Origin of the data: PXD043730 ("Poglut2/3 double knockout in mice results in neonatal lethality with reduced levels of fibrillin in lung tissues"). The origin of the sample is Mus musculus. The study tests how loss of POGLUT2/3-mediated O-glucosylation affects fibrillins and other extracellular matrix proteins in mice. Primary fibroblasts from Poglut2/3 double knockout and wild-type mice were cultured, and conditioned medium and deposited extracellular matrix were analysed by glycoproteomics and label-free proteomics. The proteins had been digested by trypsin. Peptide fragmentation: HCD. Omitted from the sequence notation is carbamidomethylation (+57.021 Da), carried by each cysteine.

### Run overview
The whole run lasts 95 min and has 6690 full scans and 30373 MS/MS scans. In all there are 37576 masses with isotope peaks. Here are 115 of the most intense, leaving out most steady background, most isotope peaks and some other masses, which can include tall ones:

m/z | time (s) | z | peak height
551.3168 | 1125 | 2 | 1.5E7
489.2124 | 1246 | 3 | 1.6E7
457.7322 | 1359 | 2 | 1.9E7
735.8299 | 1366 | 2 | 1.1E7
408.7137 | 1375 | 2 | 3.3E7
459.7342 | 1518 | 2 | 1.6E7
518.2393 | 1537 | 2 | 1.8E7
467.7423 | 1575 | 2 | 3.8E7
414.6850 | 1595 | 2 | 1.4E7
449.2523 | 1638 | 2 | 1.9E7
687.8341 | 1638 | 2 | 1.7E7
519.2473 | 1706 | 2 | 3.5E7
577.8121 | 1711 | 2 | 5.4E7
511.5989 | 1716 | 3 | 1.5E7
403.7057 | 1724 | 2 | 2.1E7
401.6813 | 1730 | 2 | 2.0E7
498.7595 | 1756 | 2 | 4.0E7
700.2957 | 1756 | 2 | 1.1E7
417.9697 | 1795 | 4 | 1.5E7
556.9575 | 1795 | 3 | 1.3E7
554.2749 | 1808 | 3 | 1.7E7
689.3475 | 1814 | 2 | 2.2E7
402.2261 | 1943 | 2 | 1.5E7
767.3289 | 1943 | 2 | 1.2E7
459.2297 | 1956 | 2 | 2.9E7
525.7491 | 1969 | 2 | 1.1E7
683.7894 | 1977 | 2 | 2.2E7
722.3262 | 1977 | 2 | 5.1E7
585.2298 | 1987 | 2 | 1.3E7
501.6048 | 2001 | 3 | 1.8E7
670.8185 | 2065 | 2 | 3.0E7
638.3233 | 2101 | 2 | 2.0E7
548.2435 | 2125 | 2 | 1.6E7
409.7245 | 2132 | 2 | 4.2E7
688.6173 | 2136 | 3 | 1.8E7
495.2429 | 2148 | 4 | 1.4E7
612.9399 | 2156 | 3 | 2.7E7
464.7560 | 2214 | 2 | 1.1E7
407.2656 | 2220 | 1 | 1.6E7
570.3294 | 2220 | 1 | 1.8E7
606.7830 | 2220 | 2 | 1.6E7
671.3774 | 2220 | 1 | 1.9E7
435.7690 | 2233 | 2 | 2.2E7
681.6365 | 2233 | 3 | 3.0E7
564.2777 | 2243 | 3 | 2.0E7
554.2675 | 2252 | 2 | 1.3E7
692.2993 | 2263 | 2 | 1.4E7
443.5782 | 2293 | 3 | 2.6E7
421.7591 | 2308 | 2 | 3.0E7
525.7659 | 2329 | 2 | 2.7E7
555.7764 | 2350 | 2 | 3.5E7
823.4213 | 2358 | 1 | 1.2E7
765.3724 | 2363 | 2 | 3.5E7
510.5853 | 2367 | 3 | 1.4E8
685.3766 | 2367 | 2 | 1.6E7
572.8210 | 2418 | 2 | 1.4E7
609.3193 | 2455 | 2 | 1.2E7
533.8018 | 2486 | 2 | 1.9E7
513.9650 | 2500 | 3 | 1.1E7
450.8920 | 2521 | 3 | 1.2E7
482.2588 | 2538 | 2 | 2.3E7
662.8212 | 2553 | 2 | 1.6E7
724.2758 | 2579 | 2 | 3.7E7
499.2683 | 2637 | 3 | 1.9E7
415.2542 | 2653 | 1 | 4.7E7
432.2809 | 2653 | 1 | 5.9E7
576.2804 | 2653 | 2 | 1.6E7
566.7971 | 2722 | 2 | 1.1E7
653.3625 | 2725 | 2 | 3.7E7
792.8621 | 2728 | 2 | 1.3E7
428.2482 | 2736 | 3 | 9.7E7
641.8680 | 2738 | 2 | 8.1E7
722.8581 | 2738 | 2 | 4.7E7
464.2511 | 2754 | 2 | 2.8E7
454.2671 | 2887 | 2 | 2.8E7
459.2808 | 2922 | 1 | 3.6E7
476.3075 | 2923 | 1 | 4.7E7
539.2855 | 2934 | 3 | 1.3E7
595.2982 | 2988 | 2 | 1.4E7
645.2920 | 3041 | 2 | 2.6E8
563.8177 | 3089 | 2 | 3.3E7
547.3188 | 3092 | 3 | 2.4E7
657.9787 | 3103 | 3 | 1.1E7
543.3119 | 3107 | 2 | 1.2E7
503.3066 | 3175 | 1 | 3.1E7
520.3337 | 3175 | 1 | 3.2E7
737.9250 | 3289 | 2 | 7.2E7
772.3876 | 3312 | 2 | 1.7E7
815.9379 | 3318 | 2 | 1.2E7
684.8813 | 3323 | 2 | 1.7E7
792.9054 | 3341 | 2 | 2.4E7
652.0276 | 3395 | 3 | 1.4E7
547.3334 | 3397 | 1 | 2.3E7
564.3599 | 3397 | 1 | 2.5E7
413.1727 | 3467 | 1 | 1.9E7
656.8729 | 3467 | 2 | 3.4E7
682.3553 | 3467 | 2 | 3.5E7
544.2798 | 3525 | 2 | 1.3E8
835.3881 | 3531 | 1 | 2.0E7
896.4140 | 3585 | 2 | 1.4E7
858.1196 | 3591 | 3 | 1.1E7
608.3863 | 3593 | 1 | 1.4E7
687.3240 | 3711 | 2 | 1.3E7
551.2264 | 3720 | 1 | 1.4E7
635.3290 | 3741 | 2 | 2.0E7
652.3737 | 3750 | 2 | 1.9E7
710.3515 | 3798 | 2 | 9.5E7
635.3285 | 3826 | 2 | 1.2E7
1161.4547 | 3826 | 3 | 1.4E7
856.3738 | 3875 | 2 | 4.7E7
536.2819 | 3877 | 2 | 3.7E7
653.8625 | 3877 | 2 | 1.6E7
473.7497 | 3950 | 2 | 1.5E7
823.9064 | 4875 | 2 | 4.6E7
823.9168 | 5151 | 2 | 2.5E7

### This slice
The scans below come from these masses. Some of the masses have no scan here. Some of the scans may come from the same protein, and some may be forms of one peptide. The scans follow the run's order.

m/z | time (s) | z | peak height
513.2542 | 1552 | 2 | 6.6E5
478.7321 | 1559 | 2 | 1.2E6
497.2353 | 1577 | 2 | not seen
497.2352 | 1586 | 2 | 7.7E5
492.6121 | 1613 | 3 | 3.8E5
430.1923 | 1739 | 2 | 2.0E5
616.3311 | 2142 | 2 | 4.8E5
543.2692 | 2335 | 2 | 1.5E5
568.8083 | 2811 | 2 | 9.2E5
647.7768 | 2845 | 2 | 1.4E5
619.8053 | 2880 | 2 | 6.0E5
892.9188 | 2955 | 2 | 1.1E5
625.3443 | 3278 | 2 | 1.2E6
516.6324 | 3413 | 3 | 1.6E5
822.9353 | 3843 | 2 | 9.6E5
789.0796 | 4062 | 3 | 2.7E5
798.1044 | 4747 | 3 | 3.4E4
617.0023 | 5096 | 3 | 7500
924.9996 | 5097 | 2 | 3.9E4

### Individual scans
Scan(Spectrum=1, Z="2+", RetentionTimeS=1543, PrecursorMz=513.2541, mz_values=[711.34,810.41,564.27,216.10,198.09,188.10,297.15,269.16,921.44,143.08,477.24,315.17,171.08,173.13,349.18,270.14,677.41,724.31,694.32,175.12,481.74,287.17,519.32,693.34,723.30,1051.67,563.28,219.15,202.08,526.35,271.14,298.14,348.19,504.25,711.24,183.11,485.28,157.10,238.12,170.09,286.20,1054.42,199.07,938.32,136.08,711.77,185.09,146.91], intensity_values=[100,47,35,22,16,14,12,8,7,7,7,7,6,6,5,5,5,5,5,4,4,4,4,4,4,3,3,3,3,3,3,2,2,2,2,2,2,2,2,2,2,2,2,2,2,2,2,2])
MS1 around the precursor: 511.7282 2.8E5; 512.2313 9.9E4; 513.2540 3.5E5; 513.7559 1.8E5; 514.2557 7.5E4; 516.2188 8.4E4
Sequences that fit:
1. NTVFSQSSR (prob. 99%)
Source protein: Immunoglobulin superfamily member 10 (Igsf10, Q3V1M1)
Assigned peaks:
| m/z | ion |
|---|---|
| 175.12 | y1 |
| 188.10 | a2 |
| 198.09 | b2-H2O |
| 199.07 | b2-NH3 |
| 216.10 | b2 |
| 287.17 | a3 |
| 297.15 | b3-H2O |
| 298.14 | b3-NH3 |
| 315.17 | b3 |
| 349.18 | y3 |
| 477.24 | y4 |
| 504.25 | precursor-H2O^2+ |
| 564.27 | y5 |
| 693.34 | y6-H2O |
| 694.32 | y6-NH3 |
| 711.34 | y6 |
| 810.41 | y7 |

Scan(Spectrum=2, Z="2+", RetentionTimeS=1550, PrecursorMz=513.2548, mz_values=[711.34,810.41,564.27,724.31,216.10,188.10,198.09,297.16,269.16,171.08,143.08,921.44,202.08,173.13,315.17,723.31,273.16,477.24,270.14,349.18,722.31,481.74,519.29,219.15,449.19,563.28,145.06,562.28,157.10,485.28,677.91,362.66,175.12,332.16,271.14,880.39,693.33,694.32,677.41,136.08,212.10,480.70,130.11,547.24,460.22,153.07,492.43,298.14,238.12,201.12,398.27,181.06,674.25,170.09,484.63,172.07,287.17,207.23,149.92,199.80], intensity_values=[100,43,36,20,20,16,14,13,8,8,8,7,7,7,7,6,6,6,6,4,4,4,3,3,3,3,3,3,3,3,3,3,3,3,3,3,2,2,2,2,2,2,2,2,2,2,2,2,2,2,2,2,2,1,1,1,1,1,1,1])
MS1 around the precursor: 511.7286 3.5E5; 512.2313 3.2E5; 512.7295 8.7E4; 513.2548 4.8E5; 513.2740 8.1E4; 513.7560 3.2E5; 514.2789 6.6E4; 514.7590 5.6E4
Same precursor as scan 1 and at about the same time. Shared peaks include that scan's b2, b3, y1, y3, y4, y5, y6 and y7.
Sequences that fit:
1. NTVFSQSSR (prob. 99%)
Source protein: Immunoglobulin superfamily member 10 (Igsf10, Q3V1M1)
Assigned peaks:
| m/z | ion |
|---|---|
| 173.13 | int(TV-CO) |
| 175.12 | y1 |
| 188.10 | a2 |
| 198.09 | b2-H2O |
| 201.12 | int(TV) |
| 216.10 | b2 |
| 287.17 | a3 |
| 297.16 | b3-H2O |
| 298.14 | b3-NH3 |
| 315.17 | b3 |
| 332.16 | y3-NH3 |
| 349.18 | y3 |
| 460.22 | y4-NH3 |
| 477.24 | y4 |
| 547.24 | y5-NH3 |
| 564.27 | y5 |
| 693.33 | y6-H2O |
| 711.34 | y6 |
| 810.41 | y7 |
Apparently also in the isolation window: SGGVCLNCR, charge 2, m/z 511.73; its peaks: b2 145.06, b3 202.08, y3 449.19, y4 562.28, y5 722.31

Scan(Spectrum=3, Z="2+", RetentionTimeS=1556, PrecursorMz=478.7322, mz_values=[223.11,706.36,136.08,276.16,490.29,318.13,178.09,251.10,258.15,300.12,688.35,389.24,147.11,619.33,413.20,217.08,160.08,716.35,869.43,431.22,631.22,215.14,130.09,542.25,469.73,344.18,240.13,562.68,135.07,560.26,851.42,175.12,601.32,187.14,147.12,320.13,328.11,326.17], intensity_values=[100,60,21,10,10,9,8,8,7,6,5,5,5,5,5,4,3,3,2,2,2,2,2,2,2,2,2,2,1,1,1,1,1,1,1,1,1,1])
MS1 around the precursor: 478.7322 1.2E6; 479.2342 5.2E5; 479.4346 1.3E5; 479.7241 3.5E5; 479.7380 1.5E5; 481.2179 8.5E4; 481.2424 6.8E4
Sequences that fit:
1. SYSETIEK (prob. 99%)
Source protein: Immunoglobulin superfamily member 10 (Igsf10, Q3V1M1)
Assigned peaks:
| m/z | ion |
|---|---|
| 130.09 | y1-NH3 |
| 136.08 | Y immonium |
| 147.11 | y1 |
| 187.14 | int(TI-CO) |
| 215.14 | int(TI) |
| 217.08 | int(SE) |
| 223.11 | a2 |
| 251.10 | b2 |
| 258.15 | y2-H2O |
| 276.16 | y2 |
| 300.12 | int(SET-H2O) |
| 318.13 | int(SET) |
| 320.13 | b3-H2O |
| 326.17 | int(ETI-H2O) |
| 344.18 | int(ETI) |
| 389.24 | y3 |
| 431.22 | int(SETI) |
| 469.73 | precursor-H2O^2+ |
| 490.29 | y4 |
| 601.32 | y5-H2O |
| 619.33 | y5 |
| 688.35 | y6-H2O |
| 706.36 | y6 |
| 851.42 | y7-H2O |
| 869.43 | y7 |

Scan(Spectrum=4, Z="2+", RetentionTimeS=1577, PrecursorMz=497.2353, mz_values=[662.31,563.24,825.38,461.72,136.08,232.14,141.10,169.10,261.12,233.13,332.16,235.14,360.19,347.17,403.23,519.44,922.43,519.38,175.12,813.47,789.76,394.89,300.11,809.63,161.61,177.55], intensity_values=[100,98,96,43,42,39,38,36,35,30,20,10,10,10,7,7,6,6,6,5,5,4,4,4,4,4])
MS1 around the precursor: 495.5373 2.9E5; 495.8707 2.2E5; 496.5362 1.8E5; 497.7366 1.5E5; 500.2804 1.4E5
Sequences that fit:
1. APYVSEDGR (prob. 99%)
Source protein: Immunoglobulin superfamily member 10 (Igsf10, Q3V1M1)
Assigned peaks:
| m/z | ion |
|---|---|
| 136.08 | Y immonium |
| 141.10 | a2 |
| 169.10 | b2 |
| 175.12 | y1 |
| 232.14 | y2 |
| 233.13 | int(PY-CO) |
| 261.12 | int(PY) |
| 332.16 | b3 |
| 347.17 | y3 |
| 360.19 | int(PYV) |
| 461.72 | y8^2+ |
| 563.24 | y5 |
| 662.31 | y6 |
| 825.38 | y7 |
| 922.43 | y8 |

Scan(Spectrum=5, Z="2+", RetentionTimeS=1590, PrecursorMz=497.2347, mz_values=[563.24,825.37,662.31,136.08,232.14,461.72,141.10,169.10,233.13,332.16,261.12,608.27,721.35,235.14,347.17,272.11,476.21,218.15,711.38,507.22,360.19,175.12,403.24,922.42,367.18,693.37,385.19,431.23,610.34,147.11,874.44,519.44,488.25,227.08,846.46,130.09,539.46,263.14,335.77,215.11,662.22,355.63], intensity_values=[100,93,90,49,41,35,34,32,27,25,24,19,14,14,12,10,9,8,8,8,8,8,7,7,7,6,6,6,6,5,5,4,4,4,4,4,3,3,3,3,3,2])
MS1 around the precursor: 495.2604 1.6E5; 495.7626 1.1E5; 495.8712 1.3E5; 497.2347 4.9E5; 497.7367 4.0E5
The same precursor as scan 4 and at about the same time. The peaks in common include that scan's y1, y2, y3, y5, y6, y7, y8 and y8^2+.
Sequences that fit:
1. APYVSEDGR (prob. 99%)
Source protein: Immunoglobulin superfamily member 10 (Igsf10, Q3V1M1)
Assigned peaks:
| m/z | ion |
|---|---|
| 136.08 | Y immonium |
| 141.10 | a2 |
| 169.10 | b2 |
| 175.12 | y1 |
| 215.11 | y2-NH3 |
| 232.14 | y2 |
| 233.13 | int(PY-CO) |
| 235.14 | int(YV-CO) |
| 261.12 | int(PY) |
| 263.14 | int(YV) |
| 332.16 | b3 |
| 347.17 | y3 |
| 360.19 | int(PYV) |
| 403.24 | a4 |
| 431.23 | b4 |
| 461.72 | y8^2+ |
| 476.21 | y4 |
| 563.24 | y5 |
| 662.31 | y6 |
| 825.37 | y7 |
| 922.42 | y8 |

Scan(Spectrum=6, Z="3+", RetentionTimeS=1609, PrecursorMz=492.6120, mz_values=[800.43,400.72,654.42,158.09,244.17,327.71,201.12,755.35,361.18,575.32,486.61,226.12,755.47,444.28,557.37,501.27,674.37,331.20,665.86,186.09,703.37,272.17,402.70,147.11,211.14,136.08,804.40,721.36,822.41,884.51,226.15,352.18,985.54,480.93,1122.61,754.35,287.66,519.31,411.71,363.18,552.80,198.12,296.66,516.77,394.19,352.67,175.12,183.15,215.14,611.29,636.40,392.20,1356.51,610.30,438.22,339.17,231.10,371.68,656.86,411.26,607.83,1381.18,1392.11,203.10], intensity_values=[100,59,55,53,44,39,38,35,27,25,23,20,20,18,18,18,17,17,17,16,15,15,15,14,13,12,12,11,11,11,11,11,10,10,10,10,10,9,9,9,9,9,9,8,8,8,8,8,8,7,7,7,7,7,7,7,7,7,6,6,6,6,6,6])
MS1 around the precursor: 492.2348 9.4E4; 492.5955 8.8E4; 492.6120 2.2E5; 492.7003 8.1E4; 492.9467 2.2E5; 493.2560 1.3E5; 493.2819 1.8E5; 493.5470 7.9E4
Sequences that fit:
1. KPQHTETPLLSPK (prob. 99%)
Source protein: Immunoglobulin superfamily member 10 (Igsf10, Q3V1M1)
Assigned peaks:
| m/z | ion |
|---|---|
| 147.11 | y1 |
| 183.15 | int(PL-CO) |
| 198.12 | int(PQ-CO) |
| 201.12 | int(LS) |
| 203.10 | int(TE-CO) |
| 211.14 | int(PL) |
| 226.12 | int(PQ) |
| 226.15 | b2 |
| 231.10 | int(TE) |
| 244.17 | y2 |
| 287.66 | b5-H2O^2+ |
| 296.66 | b5^2+ |
| 327.71 | y6^2+ |
| 331.20 | y3 |
| 352.18 | b6-H2O^2+ |
| 352.67 | b6-NH3^2+ |
| 361.18 | b6^2+ |
| 363.18 | int(PQH) |
| 402.70 | b7-H2O^2+ |
| 411.26 | int(PLLS) |
| 411.71 | b7^2+ |
| 444.28 | y4 |
| 486.61 | precursor-H2O^3+ |
| 516.77 | b9^2+ |
| 552.80 | y10-H2O^2+ |
| 557.37 | y5 |
| 607.83 | b11-H2O^2+ |
| 636.40 | y6-H2O |
| 654.42 | y6 |
| 656.86 | b12-NH3^2+ |
| 665.86 | y12-NH3^2+ |
| 674.37 | y12^2+ |
| 721.36 | b6 |
| 755.47 | y7 |
| 804.40 | b7-H2O |
| 822.41 | b7 |
| 884.51 | y8 |
| 985.54 | y9 |
| 1122.61 | y10 |

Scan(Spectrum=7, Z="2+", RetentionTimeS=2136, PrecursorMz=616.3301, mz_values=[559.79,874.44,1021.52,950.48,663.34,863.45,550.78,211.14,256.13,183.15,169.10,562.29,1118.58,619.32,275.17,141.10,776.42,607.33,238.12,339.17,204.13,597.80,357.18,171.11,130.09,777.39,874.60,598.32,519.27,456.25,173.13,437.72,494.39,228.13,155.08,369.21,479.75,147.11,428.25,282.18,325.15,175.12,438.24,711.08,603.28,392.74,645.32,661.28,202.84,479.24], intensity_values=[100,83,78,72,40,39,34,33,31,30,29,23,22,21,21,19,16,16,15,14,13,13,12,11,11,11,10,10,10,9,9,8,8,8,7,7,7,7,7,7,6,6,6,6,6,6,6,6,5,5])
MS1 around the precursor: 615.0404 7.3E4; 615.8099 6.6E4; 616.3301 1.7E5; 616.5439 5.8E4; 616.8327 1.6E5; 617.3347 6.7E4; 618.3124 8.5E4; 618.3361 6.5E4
Sequences that fit:
1. LPASSLTGTEAGK (prob. 99%)
Source protein: Immunoglobulin superfamily member 10 (Igsf10, Q3V1M1)
Assigned peaks:
| m/z | ion |
|---|---|
| 130.09 | y1-NH3 |
| 141.10 | int(PA-CO) |
| 147.11 | y1 |
| 169.10 | int(PA) |
| 183.15 | a2 |
| 204.13 | y2 |
| 211.14 | b2 |
| 238.12 | int(PAS-H2O) |
| 256.13 | int(PAS) |
| 275.17 | y3 |
| 282.18 | b3 |
| 369.21 | b4 |
| 428.25 | a5 |
| 438.24 | b5-H2O |
| 456.25 | b5 |
| 550.78 | y12-H2O^2+ |
| 559.79 | y12^2+ |
| 562.29 | y6 |
| 607.33 | precursor-H2O^2+ |
| 645.32 | y7-H2O |
| 663.34 | y7 |
| 776.42 | y8 |
| 863.45 | y9 |
| 950.48 | y10 |
| 1021.52 | y11 |
| 1118.58 | y12 |

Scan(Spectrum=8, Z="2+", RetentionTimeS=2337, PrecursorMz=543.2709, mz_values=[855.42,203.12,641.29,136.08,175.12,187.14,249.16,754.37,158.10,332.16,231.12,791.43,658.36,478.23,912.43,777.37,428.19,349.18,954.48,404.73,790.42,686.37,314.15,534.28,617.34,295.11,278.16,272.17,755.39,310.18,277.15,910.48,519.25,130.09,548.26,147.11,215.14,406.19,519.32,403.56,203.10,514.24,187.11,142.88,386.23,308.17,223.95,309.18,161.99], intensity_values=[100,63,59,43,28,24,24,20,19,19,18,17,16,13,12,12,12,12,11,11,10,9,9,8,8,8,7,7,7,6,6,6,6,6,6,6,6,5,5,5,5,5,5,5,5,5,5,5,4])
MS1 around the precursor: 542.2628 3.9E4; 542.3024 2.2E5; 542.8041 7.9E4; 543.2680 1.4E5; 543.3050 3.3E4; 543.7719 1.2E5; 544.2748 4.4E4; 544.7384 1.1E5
Sequences that fit:
1. MVTIYESSR (prob. 99%)
Source protein: Immunoglobulin superfamily member 10 (Igsf10, Q3V1M1)
Assigned peaks:
| m/z | ion |
|---|---|
| 136.08 | Y immonium |
| 175.12 | y1 |
| 187.14 | int(TI-CO) |
| 203.12 | a2 |
| 215.14 | int(TI) |
| 231.12 | b2 |
| 249.16 | int(IY-CO) |
| 277.15 | int(IY) |
| 314.15 | b3-H2O |
| 332.16 | b3 |
| 349.18 | y3 |
| 478.23 | y4 |
| 641.29 | y5 |
| 754.37 | y6 |
| 855.42 | y7 |
| 954.48 | y8 |

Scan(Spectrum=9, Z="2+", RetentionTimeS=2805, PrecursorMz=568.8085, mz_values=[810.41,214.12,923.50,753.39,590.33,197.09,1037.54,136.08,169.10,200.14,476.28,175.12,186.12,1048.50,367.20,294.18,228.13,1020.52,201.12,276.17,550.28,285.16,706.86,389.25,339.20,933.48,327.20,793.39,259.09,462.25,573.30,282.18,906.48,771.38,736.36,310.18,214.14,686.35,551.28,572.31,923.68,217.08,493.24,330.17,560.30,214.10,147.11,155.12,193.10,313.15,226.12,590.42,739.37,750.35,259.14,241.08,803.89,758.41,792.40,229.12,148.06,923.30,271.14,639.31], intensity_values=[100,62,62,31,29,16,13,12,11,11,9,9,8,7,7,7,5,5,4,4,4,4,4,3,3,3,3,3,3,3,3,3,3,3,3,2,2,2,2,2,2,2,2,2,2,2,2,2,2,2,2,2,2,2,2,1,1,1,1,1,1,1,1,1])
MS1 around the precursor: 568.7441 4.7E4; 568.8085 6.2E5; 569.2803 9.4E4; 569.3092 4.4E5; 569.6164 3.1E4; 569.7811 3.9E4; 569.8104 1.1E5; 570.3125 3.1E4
Sequences that fit:
1. VNLGYNSLTR (prob. 99%)
Source protein: Immunoglobulin superfamily member 10 (Igsf10, Q3V1M1)
Assigned peaks:
| m/z | ion |
|---|---|
| 136.08 | Y immonium |
| 175.12 | y1 |
| 186.12 | a2 |
| 197.09 | b2-NH3 |
| 200.14 | int(NL-CO) |
| 201.12 | int(SL) |
| 214.12 | b2 |
| 228.13 | int(NL) |
| 259.14 | y2-NH3 |
| 276.17 | y2 |
| 285.16 | int(NLG) |
| 310.18 | b3-NH3 |
| 327.20 | b3 |
| 367.20 | b4-NH3 |
| 389.25 | y3 |
| 462.25 | y8^2+ |
| 476.28 | y4 |
| 560.30 | precursor-NH3^2+ |
| 572.31 | y5-H2O |
| 573.30 | y5-NH3 |
| 590.33 | y5 |
| 736.36 | y6-NH3 |
| 753.39 | y6 |
| 792.40 | y7-H2O |
| 793.39 | y7-NH3 |
| 810.41 | y7 |
| 906.48 | y8-NH3 |
| 923.50 | y8 |
| 1020.52 | y9-NH3 |
| 1037.54 | y9 |

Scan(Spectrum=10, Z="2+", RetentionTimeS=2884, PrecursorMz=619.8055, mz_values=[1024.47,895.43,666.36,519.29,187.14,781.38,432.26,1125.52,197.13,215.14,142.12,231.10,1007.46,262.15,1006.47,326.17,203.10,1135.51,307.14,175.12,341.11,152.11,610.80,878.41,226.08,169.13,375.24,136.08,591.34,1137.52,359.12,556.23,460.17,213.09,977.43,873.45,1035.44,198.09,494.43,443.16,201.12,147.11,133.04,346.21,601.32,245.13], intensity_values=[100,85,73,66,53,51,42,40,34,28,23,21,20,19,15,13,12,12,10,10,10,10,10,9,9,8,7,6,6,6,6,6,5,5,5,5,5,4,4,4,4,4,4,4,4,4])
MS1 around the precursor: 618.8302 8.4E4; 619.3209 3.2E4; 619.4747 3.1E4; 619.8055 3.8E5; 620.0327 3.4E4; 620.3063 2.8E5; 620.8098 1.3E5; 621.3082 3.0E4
Sequences that fit:
1. LTENDFSGLSR (prob. 99%)
Source protein: Immunoglobulin superfamily member 10 (Igsf10, Q3V1M1)
Assigned peaks:
| m/z | ion |
|---|---|
| 175.12 | y1 |
| 187.14 | a2 |
| 197.13 | b2-H2O |
| 201.12 | int(LS) |
| 203.10 | int(TE-CO) |
| 213.09 | int(TE-H2O) |
| 215.14 | b2 |
| 231.10 | int(TE) |
| 245.13 | y2-NH3 |
| 262.15 | y2 |
| 326.17 | b3-H2O |
| 341.11 | int(END-H2O) |
| 359.12 | int(END) |
| 375.24 | y3 |
| 432.26 | y4 |
| 460.17 | int(TEND) |
| 519.29 | y5 |
| 556.23 | b5-NH3 |
| 610.80 | precursor-H2O^2+ |
| 666.36 | y6 |
| 781.38 | y7 |
| 878.41 | y8-NH3 |
| 895.43 | y8 |
| 1006.47 | y9-H2O |
| 1024.47 | y9 |
| 1125.52 | y10 |

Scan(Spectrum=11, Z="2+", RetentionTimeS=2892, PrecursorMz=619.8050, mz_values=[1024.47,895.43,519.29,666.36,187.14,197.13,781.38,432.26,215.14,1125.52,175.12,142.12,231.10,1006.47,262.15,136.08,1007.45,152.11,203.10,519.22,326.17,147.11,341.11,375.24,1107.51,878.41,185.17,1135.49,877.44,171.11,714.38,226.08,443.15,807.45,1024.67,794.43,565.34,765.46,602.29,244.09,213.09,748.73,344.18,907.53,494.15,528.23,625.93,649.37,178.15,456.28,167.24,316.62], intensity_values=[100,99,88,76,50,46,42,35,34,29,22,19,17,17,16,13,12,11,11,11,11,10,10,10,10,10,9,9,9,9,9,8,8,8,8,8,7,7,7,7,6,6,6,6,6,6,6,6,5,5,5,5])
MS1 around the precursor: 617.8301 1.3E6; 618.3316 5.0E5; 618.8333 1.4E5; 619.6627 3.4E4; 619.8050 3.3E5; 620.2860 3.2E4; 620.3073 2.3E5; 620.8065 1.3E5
Same precursor as scan 10 and at about the same time. Recurring here: that scan's y3, y4, y5, y6, y7, y8, y9 and y10.
Sequences that fit:
1. LTENDFSGLSR (prob. 99%)
Source protein: Immunoglobulin superfamily member 10 (Igsf10, Q3V1M1)
Assigned peaks:
| m/z | ion |
|---|---|
| 171.11 | int(GL) |
| 175.12 | y1 |
| 187.14 | a2 |
| 197.13 | b2-H2O |
| 203.10 | int(TE-CO) |
| 213.09 | int(TE-H2O) |
| 215.14 | b2 |
| 226.08 | int(EN-H2O) |
| 231.10 | int(TE) |
| 244.09 | int(EN) |
| 262.15 | y2 |
| 326.17 | b3-H2O |
| 344.18 | b3 |
| 375.24 | y3 |
| 432.26 | y4 |
| 519.29 | y5 |
| 666.36 | y6 |
| 781.38 | y7 |
| 878.41 | y8-NH3 |
| 895.43 | y8 |
| 1006.47 | y9-H2O |
| 1007.45 | y9-NH3 |
| 1024.47 | y9 |
| 1107.51 | y10-H2O |
| 1125.52 | y10 |

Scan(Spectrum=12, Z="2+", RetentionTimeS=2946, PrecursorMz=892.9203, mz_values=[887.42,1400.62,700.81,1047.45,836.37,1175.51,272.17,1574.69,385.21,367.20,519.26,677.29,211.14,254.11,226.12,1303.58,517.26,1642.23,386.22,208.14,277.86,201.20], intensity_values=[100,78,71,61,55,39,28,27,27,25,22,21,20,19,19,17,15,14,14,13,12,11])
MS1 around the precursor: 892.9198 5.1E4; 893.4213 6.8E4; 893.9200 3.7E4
Sequences that fit:
1. IPSSPQQCPLCMNPR (prob. 99%)
Source protein: Immunoglobulin superfamily member 10 (Igsf10, Q3V1M1)
Assigned peaks:
| m/z | ion |
|---|---|
| 211.14 | b2 |
| 226.12 | int(PQ) |
| 272.17 | y2 |
| 367.20 | b4-H2O |
| 385.21 | b4 |
| 386.22 | y3 |
| 517.26 | y4 |
| 677.29 | y5 |
| 700.81 | y11^2+ |
| 836.37 | y14^2+ |
| 887.42 | y7 |
| 1047.45 | y8 |
| 1175.51 | y9 |
| 1303.58 | y10 |
| 1400.62 | y11 |
| 1574.69 | y13 |

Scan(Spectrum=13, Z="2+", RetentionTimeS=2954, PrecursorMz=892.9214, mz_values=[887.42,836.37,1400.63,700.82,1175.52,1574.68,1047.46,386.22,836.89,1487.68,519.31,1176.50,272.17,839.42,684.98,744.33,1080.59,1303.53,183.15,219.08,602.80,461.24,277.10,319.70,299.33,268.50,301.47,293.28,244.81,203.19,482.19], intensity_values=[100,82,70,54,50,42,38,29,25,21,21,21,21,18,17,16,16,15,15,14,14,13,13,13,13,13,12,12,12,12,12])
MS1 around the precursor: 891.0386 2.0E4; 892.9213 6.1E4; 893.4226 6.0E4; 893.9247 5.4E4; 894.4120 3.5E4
Same precursor as scan 12 and at about the same time. Recurring here: scan 12's y3, y7, y8, y9, y11, y11^2+, y13 and y14^2+.
Sequences that fit:
1. IPSSPQQCPLCMNPR (prob. 99%)
Source protein: Immunoglobulin superfamily member 10 (Igsf10, Q3V1M1)
Assigned peaks:
| m/z | ion |
|---|---|
| 183.15 | a2 |
| 272.17 | y2 |
| 386.22 | y3 |
| 700.82 | y11^2+ |
| 744.33 | y12^2+ |
| 836.37 | y14^2+ |
| 887.42 | y7 |
| 1047.46 | y8 |
| 1175.52 | y9 |
| 1400.63 | y11 |
| 1487.68 | y12 |
| 1574.68 | y13 |

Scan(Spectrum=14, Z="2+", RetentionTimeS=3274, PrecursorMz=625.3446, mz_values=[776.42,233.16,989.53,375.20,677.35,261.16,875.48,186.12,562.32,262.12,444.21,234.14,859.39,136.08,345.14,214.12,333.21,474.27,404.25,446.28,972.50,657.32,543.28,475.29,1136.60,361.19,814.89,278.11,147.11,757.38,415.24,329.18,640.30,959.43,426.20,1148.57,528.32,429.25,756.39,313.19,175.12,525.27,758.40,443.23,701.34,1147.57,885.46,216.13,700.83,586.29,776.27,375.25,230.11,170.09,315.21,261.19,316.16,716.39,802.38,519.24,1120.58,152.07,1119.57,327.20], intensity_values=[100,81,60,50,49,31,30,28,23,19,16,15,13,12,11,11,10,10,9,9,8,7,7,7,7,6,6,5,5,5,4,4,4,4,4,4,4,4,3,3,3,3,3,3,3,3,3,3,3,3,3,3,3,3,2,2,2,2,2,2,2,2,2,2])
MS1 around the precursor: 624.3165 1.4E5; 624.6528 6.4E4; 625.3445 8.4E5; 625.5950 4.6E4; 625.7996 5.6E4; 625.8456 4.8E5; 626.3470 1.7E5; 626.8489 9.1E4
Sequences that fit:
1. LFNVVDSAAVSK (prob. 99%)
Source protein: Immunoglobulin superfamily member 10 (Igsf10, Q3V1M1)
Assigned peaks:
| m/z | ion |
|---|---|
| 147.11 | y1 |
| 186.12 | int(NV-CO) |
| 214.12 | int(NV) |
| 216.13 | y2-H2O |
| 230.11 | int(SAA) |
| 233.16 | a2 |
| 234.14 | y2 |
| 261.16 | b2 |
| 262.12 | int(FN) |
| 313.19 | int(NVV) |
| 315.21 | y3-H2O |
| 329.18 | int(SAAV) |
| 333.21 | y3 |
| 345.14 | int(DSAA) |
| 361.19 | int(FNV) |
| 375.20 | b3 |
| 404.25 | y4 |
| 446.28 | a4 |
| 474.27 | b4 |
| 475.29 | y5 |
| 562.32 | y6 |
| 677.35 | y7 |
| 757.38 | b7-H2O |
| 758.40 | y8-H2O |
| 776.42 | y8 |
| 875.48 | y9 |
| 972.50 | y10-NH3 |
| 989.53 | y10 |
| 1119.57 | y11-NH3 |
| 1120.58 | y11-NH3 isotope |
| 1136.60 | y11 |

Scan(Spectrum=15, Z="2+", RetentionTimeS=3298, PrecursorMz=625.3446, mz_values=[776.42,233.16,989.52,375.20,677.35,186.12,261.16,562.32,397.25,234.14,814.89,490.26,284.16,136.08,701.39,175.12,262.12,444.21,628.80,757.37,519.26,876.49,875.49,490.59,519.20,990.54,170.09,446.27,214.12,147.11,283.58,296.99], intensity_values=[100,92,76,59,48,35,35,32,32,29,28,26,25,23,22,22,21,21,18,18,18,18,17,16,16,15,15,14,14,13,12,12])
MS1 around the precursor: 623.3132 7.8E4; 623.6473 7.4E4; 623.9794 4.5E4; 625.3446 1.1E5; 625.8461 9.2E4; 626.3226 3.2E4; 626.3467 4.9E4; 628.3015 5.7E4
The same precursor as scan 14 and at about the same time. The peaks in common include scan 14's b3, y1, y2, y6, y7, y8, y9 and y10.
Sequences that fit:
1. LFNVVDSAAVSK (prob. 99%)
Source protein: Immunoglobulin superfamily member 10 (Igsf10, Q3V1M1)
Assigned peaks:
| m/z | ion |
|---|---|
| 147.11 | y1 |
| 186.12 | int(NV-CO) |
| 214.12 | int(NV) |
| 233.16 | a2 |
| 234.14 | y2 |
| 261.16 | b2 |
| 262.12 | int(FN) |
| 375.20 | b3 |
| 562.32 | y6 |
| 677.35 | y7 |
| 776.42 | y8 |
| 875.49 | y9 |
| 876.49 | y9 isotope |
| 989.52 | y10 |

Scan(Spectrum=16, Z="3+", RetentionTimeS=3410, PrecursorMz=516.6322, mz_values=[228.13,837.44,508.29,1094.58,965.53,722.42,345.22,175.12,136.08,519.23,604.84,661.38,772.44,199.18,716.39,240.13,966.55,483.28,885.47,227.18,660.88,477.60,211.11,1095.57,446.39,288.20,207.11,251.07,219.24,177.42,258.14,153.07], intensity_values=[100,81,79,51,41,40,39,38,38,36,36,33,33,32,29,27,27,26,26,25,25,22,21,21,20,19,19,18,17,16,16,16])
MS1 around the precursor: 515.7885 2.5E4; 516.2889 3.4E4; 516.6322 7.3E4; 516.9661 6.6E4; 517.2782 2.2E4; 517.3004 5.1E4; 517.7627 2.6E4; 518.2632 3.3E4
Sequences that fit:
1. VQIIEKDTLYGLR (prob. 99%)
Source protein: Immunoglobulin superfamily member 10 (Igsf10, Q3V1M1)
Assigned peaks:
| m/z | ion |
|---|---|
| 136.08 | Y immonium |
| 175.12 | y1 |
| 199.18 | int(II-CO) |
| 211.11 | b2-NH3 |
| 227.18 | int(II) |
| 228.13 | b2 |
| 240.13 | int(EK-H2O) |
| 258.14 | int(EK) |
| 288.20 | y2 |
| 345.22 | y3 |
| 483.28 | y8^2+ |
| 508.29 | y4 |
| 660.88 | y11^2+ |
| 661.38 | y11^2+ isotope |
| 716.39 | y12-NH3^2+ |
| 722.42 | y6 |
| 837.44 | y7 |
| 965.53 | y8 |
| 1094.58 | y9 |

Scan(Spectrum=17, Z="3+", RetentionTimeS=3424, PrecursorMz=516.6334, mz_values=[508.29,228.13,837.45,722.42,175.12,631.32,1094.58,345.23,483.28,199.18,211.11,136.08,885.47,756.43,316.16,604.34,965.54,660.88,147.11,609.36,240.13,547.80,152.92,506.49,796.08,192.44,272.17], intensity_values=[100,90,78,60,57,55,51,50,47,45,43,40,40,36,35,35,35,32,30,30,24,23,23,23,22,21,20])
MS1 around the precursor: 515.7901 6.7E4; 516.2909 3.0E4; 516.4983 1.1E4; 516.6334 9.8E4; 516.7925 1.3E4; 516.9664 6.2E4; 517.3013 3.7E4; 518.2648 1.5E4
Same precursor as scan 16 and at about the same time. Recurring here: scan 16's y3, y4, y6, y7, y8, y8^2+, y9 and y11^2+.
Sequences that fit:
1. VQIIEKDTLYGLR (prob. 99%)
Source protein: Immunoglobulin superfamily member 10 (Igsf10, Q3V1M1)
Assigned peaks:
| m/z | ion |
|---|---|
| 136.08 | Y immonium |
| 175.12 | y1 |
| 211.11 | b2-NH3 |
| 228.13 | b2 |
| 345.23 | y3 |
| 483.28 | y8^2+ |
| 508.29 | y4 |
| 547.80 | y9^2+ |
| 604.34 | y10^2+ |
| 660.88 | y11^2+ |
| 722.42 | y6 |
| 837.45 | y7 |
| 965.54 | y8 |
| 1094.58 | y9 |

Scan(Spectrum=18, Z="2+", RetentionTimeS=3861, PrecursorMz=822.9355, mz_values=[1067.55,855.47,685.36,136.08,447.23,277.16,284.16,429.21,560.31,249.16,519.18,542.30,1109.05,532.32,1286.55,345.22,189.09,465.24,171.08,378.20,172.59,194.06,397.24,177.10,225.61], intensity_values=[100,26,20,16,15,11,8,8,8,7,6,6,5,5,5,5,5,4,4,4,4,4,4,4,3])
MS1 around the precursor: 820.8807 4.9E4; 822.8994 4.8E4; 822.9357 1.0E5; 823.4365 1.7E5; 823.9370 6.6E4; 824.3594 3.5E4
Sequences that fit:
1. YLTSIPDGIPANVER (prob. 90%)
Source protein: Immunoglobulin superfamily member 10 (Igsf10, Q3V1M1)
Assigned peaks:
| m/z | ion |
|---|---|
| 136.08 | Y immonium |
| 171.08 | int(TS-H2O) |
| 189.09 | int(TS) |
| 249.16 | a2 |
| 277.16 | b2 |
| 378.20 | b3 |
| 447.23 | b4-H2O |
| 465.24 | b4 |
| 560.31 | b5-H2O |
| 685.36 | y6 |
| 855.47 | y8 |
| 1067.55 | y10 |

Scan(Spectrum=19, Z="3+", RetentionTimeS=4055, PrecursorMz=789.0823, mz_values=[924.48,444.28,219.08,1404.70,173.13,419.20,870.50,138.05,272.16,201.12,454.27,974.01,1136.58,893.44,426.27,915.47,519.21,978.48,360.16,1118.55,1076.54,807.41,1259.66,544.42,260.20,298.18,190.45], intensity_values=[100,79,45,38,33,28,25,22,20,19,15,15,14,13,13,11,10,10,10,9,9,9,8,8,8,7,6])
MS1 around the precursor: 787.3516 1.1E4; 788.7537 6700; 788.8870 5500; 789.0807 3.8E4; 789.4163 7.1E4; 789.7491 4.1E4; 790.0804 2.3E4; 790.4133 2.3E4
Sequences that fit:
1. SIAM[Oxidation]VPSGSFLCTKPTIDPSLK (prob. 90%)
Source protein: Immunoglobulin superfamily member 10 (Igsf10, Q3V1M1)
Assigned peaks:
| m/z | ion |
|---|---|
| 173.13 | a2 |
| 201.12 | b2 |
| 219.08 | int(AM[Oxidation]) |
| 260.20 | y2 |
| 272.16 | b3 |
| 298.18 | int(PSL) |
| 419.20 | b4 |
| 426.27 | y4-H2O |
| 444.28 | y4 |
| 870.50 | y8 |
| 915.47 | y17-H2O^2+ |
| 924.48 | y17^2+ |
| 974.01 | y18^2+ |
| 1259.66 | y11 |
Apparently also in the isolation window: AVEHLDDLPGALSELSDLHAHK, charge 3, m/z 789.74; its peaks: y7 807.41, b8 893.44, b11 1118.55, y10 1136.58

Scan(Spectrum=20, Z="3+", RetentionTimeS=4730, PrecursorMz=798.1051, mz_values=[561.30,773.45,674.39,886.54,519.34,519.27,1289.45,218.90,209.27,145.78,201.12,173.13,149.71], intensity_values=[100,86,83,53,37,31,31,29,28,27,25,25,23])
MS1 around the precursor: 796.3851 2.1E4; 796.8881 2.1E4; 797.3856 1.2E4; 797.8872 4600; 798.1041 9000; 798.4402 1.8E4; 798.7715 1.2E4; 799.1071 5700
Sequences that fit:
1. SLSAGKEQPFINSFLVLPSTTR (prob. 60%)
Source protein: Immunoglobulin superfamily member 10 (Igsf10, Q3V1M1), if the peptide is right
Assigned peaks:
| m/z | ion |
|---|---|
| 173.13 | a2 |
| 201.12 | b2 |
| 561.30 | y5 |
| 674.39 | y6 |
| 773.45 | y7 |
| 886.54 | y8 |

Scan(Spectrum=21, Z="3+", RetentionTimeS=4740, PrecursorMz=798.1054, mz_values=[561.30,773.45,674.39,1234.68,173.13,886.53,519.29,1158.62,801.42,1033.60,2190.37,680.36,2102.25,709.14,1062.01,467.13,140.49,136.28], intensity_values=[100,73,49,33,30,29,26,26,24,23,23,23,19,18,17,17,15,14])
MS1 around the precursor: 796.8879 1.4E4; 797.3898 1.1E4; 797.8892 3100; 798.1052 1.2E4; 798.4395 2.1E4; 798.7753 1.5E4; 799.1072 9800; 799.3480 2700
Sequences that fit:
1. SLSAGKEQPFINSFLVLPSTTR (prob. 90%)
Source protein: Immunoglobulin superfamily member 10 (Igsf10, Q3V1M1)
Assigned peaks:
| m/z | ion |
|---|---|
| 173.13 | a2 |
| 561.30 | y5 |
| 674.39 | y6 |
| 773.45 | y7 |
| 801.42 | b8 |
| 886.53 | y8 |
| 1033.60 | y9 |
| 1158.62 | b11 |
| 1234.68 | y11 |

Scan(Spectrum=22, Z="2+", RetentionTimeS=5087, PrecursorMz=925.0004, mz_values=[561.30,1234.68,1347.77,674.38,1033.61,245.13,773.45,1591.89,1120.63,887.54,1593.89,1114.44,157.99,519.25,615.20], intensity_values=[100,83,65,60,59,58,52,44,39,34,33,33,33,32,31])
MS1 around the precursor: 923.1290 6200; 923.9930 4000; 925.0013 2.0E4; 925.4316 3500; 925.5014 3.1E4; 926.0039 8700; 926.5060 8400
Against scan 21, this peptide measures about 543.31 Da lighter. Shared peaks include scan 21's y5, y6, y7, y9 and y11.
Sequences that fit:
1. EQPFINSFLVLPSTTR (prob. 99%)
Source protein: Immunoglobulin superfamily member 10 (Igsf10, Q3V1M1)
Assigned peaks:
| m/z | ion |
|---|---|
| 245.13 | int(PF) |
| 561.30 | y5 |
| 674.38 | y6 |
| 773.45 | y7 |
| 1033.61 | y9 |
| 1120.63 | y10 |
| 1234.68 | y11 |
| 1347.77 | y12 |
| 1591.89 | y14 |

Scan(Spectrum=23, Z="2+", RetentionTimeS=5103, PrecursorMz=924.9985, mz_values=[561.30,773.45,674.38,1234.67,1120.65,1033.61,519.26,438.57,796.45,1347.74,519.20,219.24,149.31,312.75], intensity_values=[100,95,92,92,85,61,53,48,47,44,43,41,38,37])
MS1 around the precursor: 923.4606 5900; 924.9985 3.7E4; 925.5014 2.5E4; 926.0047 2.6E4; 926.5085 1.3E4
Same precursor as scan 22 and at about the same time. Recurring here: scan 22's y5, y6, y7, y9, y10 and y11.
Sequences that fit:
1. EQPFINSFLVLPSTTR (prob. 99%)
Source protein: Immunoglobulin superfamily member 10 (Igsf10, Q3V1M1)
Assigned peaks:
| m/z | ion |
|---|---|
| 561.30 | y5 |
| 674.38 | y6 |
| 773.45 | y7 |
| 796.45 | y14^2+ |
| 1033.61 | y9 |
| 1120.65 | y10 |
| 1234.67 | y11 |

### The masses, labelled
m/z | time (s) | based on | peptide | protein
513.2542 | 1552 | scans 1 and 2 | NTVFSQSSR | Igsf10
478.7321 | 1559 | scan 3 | SYSETIEK | Igsf10
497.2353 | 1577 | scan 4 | APYVSEDGR | Igsf10
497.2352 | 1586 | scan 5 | APYVSEDGR | Igsf10
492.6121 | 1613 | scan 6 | KPQHTETPLLSPK | Igsf10
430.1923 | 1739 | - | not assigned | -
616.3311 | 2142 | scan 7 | LPASSLTGTEAGK | Igsf10
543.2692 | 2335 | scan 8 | MVTIYESSR | Igsf10
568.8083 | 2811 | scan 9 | VNLGYNSLTR | Igsf10
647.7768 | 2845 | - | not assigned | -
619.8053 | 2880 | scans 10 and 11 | LTENDFSGLSR | Igsf10
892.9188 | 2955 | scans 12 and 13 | IPSSPQQCPLCMNPR | Igsf10
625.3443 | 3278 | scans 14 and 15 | LFNVVDSAAVSK | Igsf10
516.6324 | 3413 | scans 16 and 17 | VQIIEKDTLYGLR | Igsf10
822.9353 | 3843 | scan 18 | YLTSIPDGIPANVER | Igsf10
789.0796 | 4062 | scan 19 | SIAM[Oxidation]VPSGSFLCTKPTIDPSLK | Igsf10
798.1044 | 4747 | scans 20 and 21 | SLSAGKEQPFINSFLVLPSTTR | Igsf10
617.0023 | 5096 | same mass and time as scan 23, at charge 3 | EQPFINSFLVLPSTTR | Igsf10
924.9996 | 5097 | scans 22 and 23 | EQPFINSFLVLPSTTR | Igsf10

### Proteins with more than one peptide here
- Scans 1, 2, 3, 4, 5, 6, 7, 8, 9, 10, 11, 12, 13, 14, 15, 16, 17, 18, 19, 21, 22 and 23: 15 peptides of Immunoglobulin superfamily member 10 (Igsf10, Q3V1M1). These scans cover residues 47-82, 117-129, 248-262, 268-289, 391-403, 519-527, 612-620, 698-710, 861-872, 1279-1300, 1480-1488 and 1551-1558 of its 2594 residues. Scan 20 may belong here too.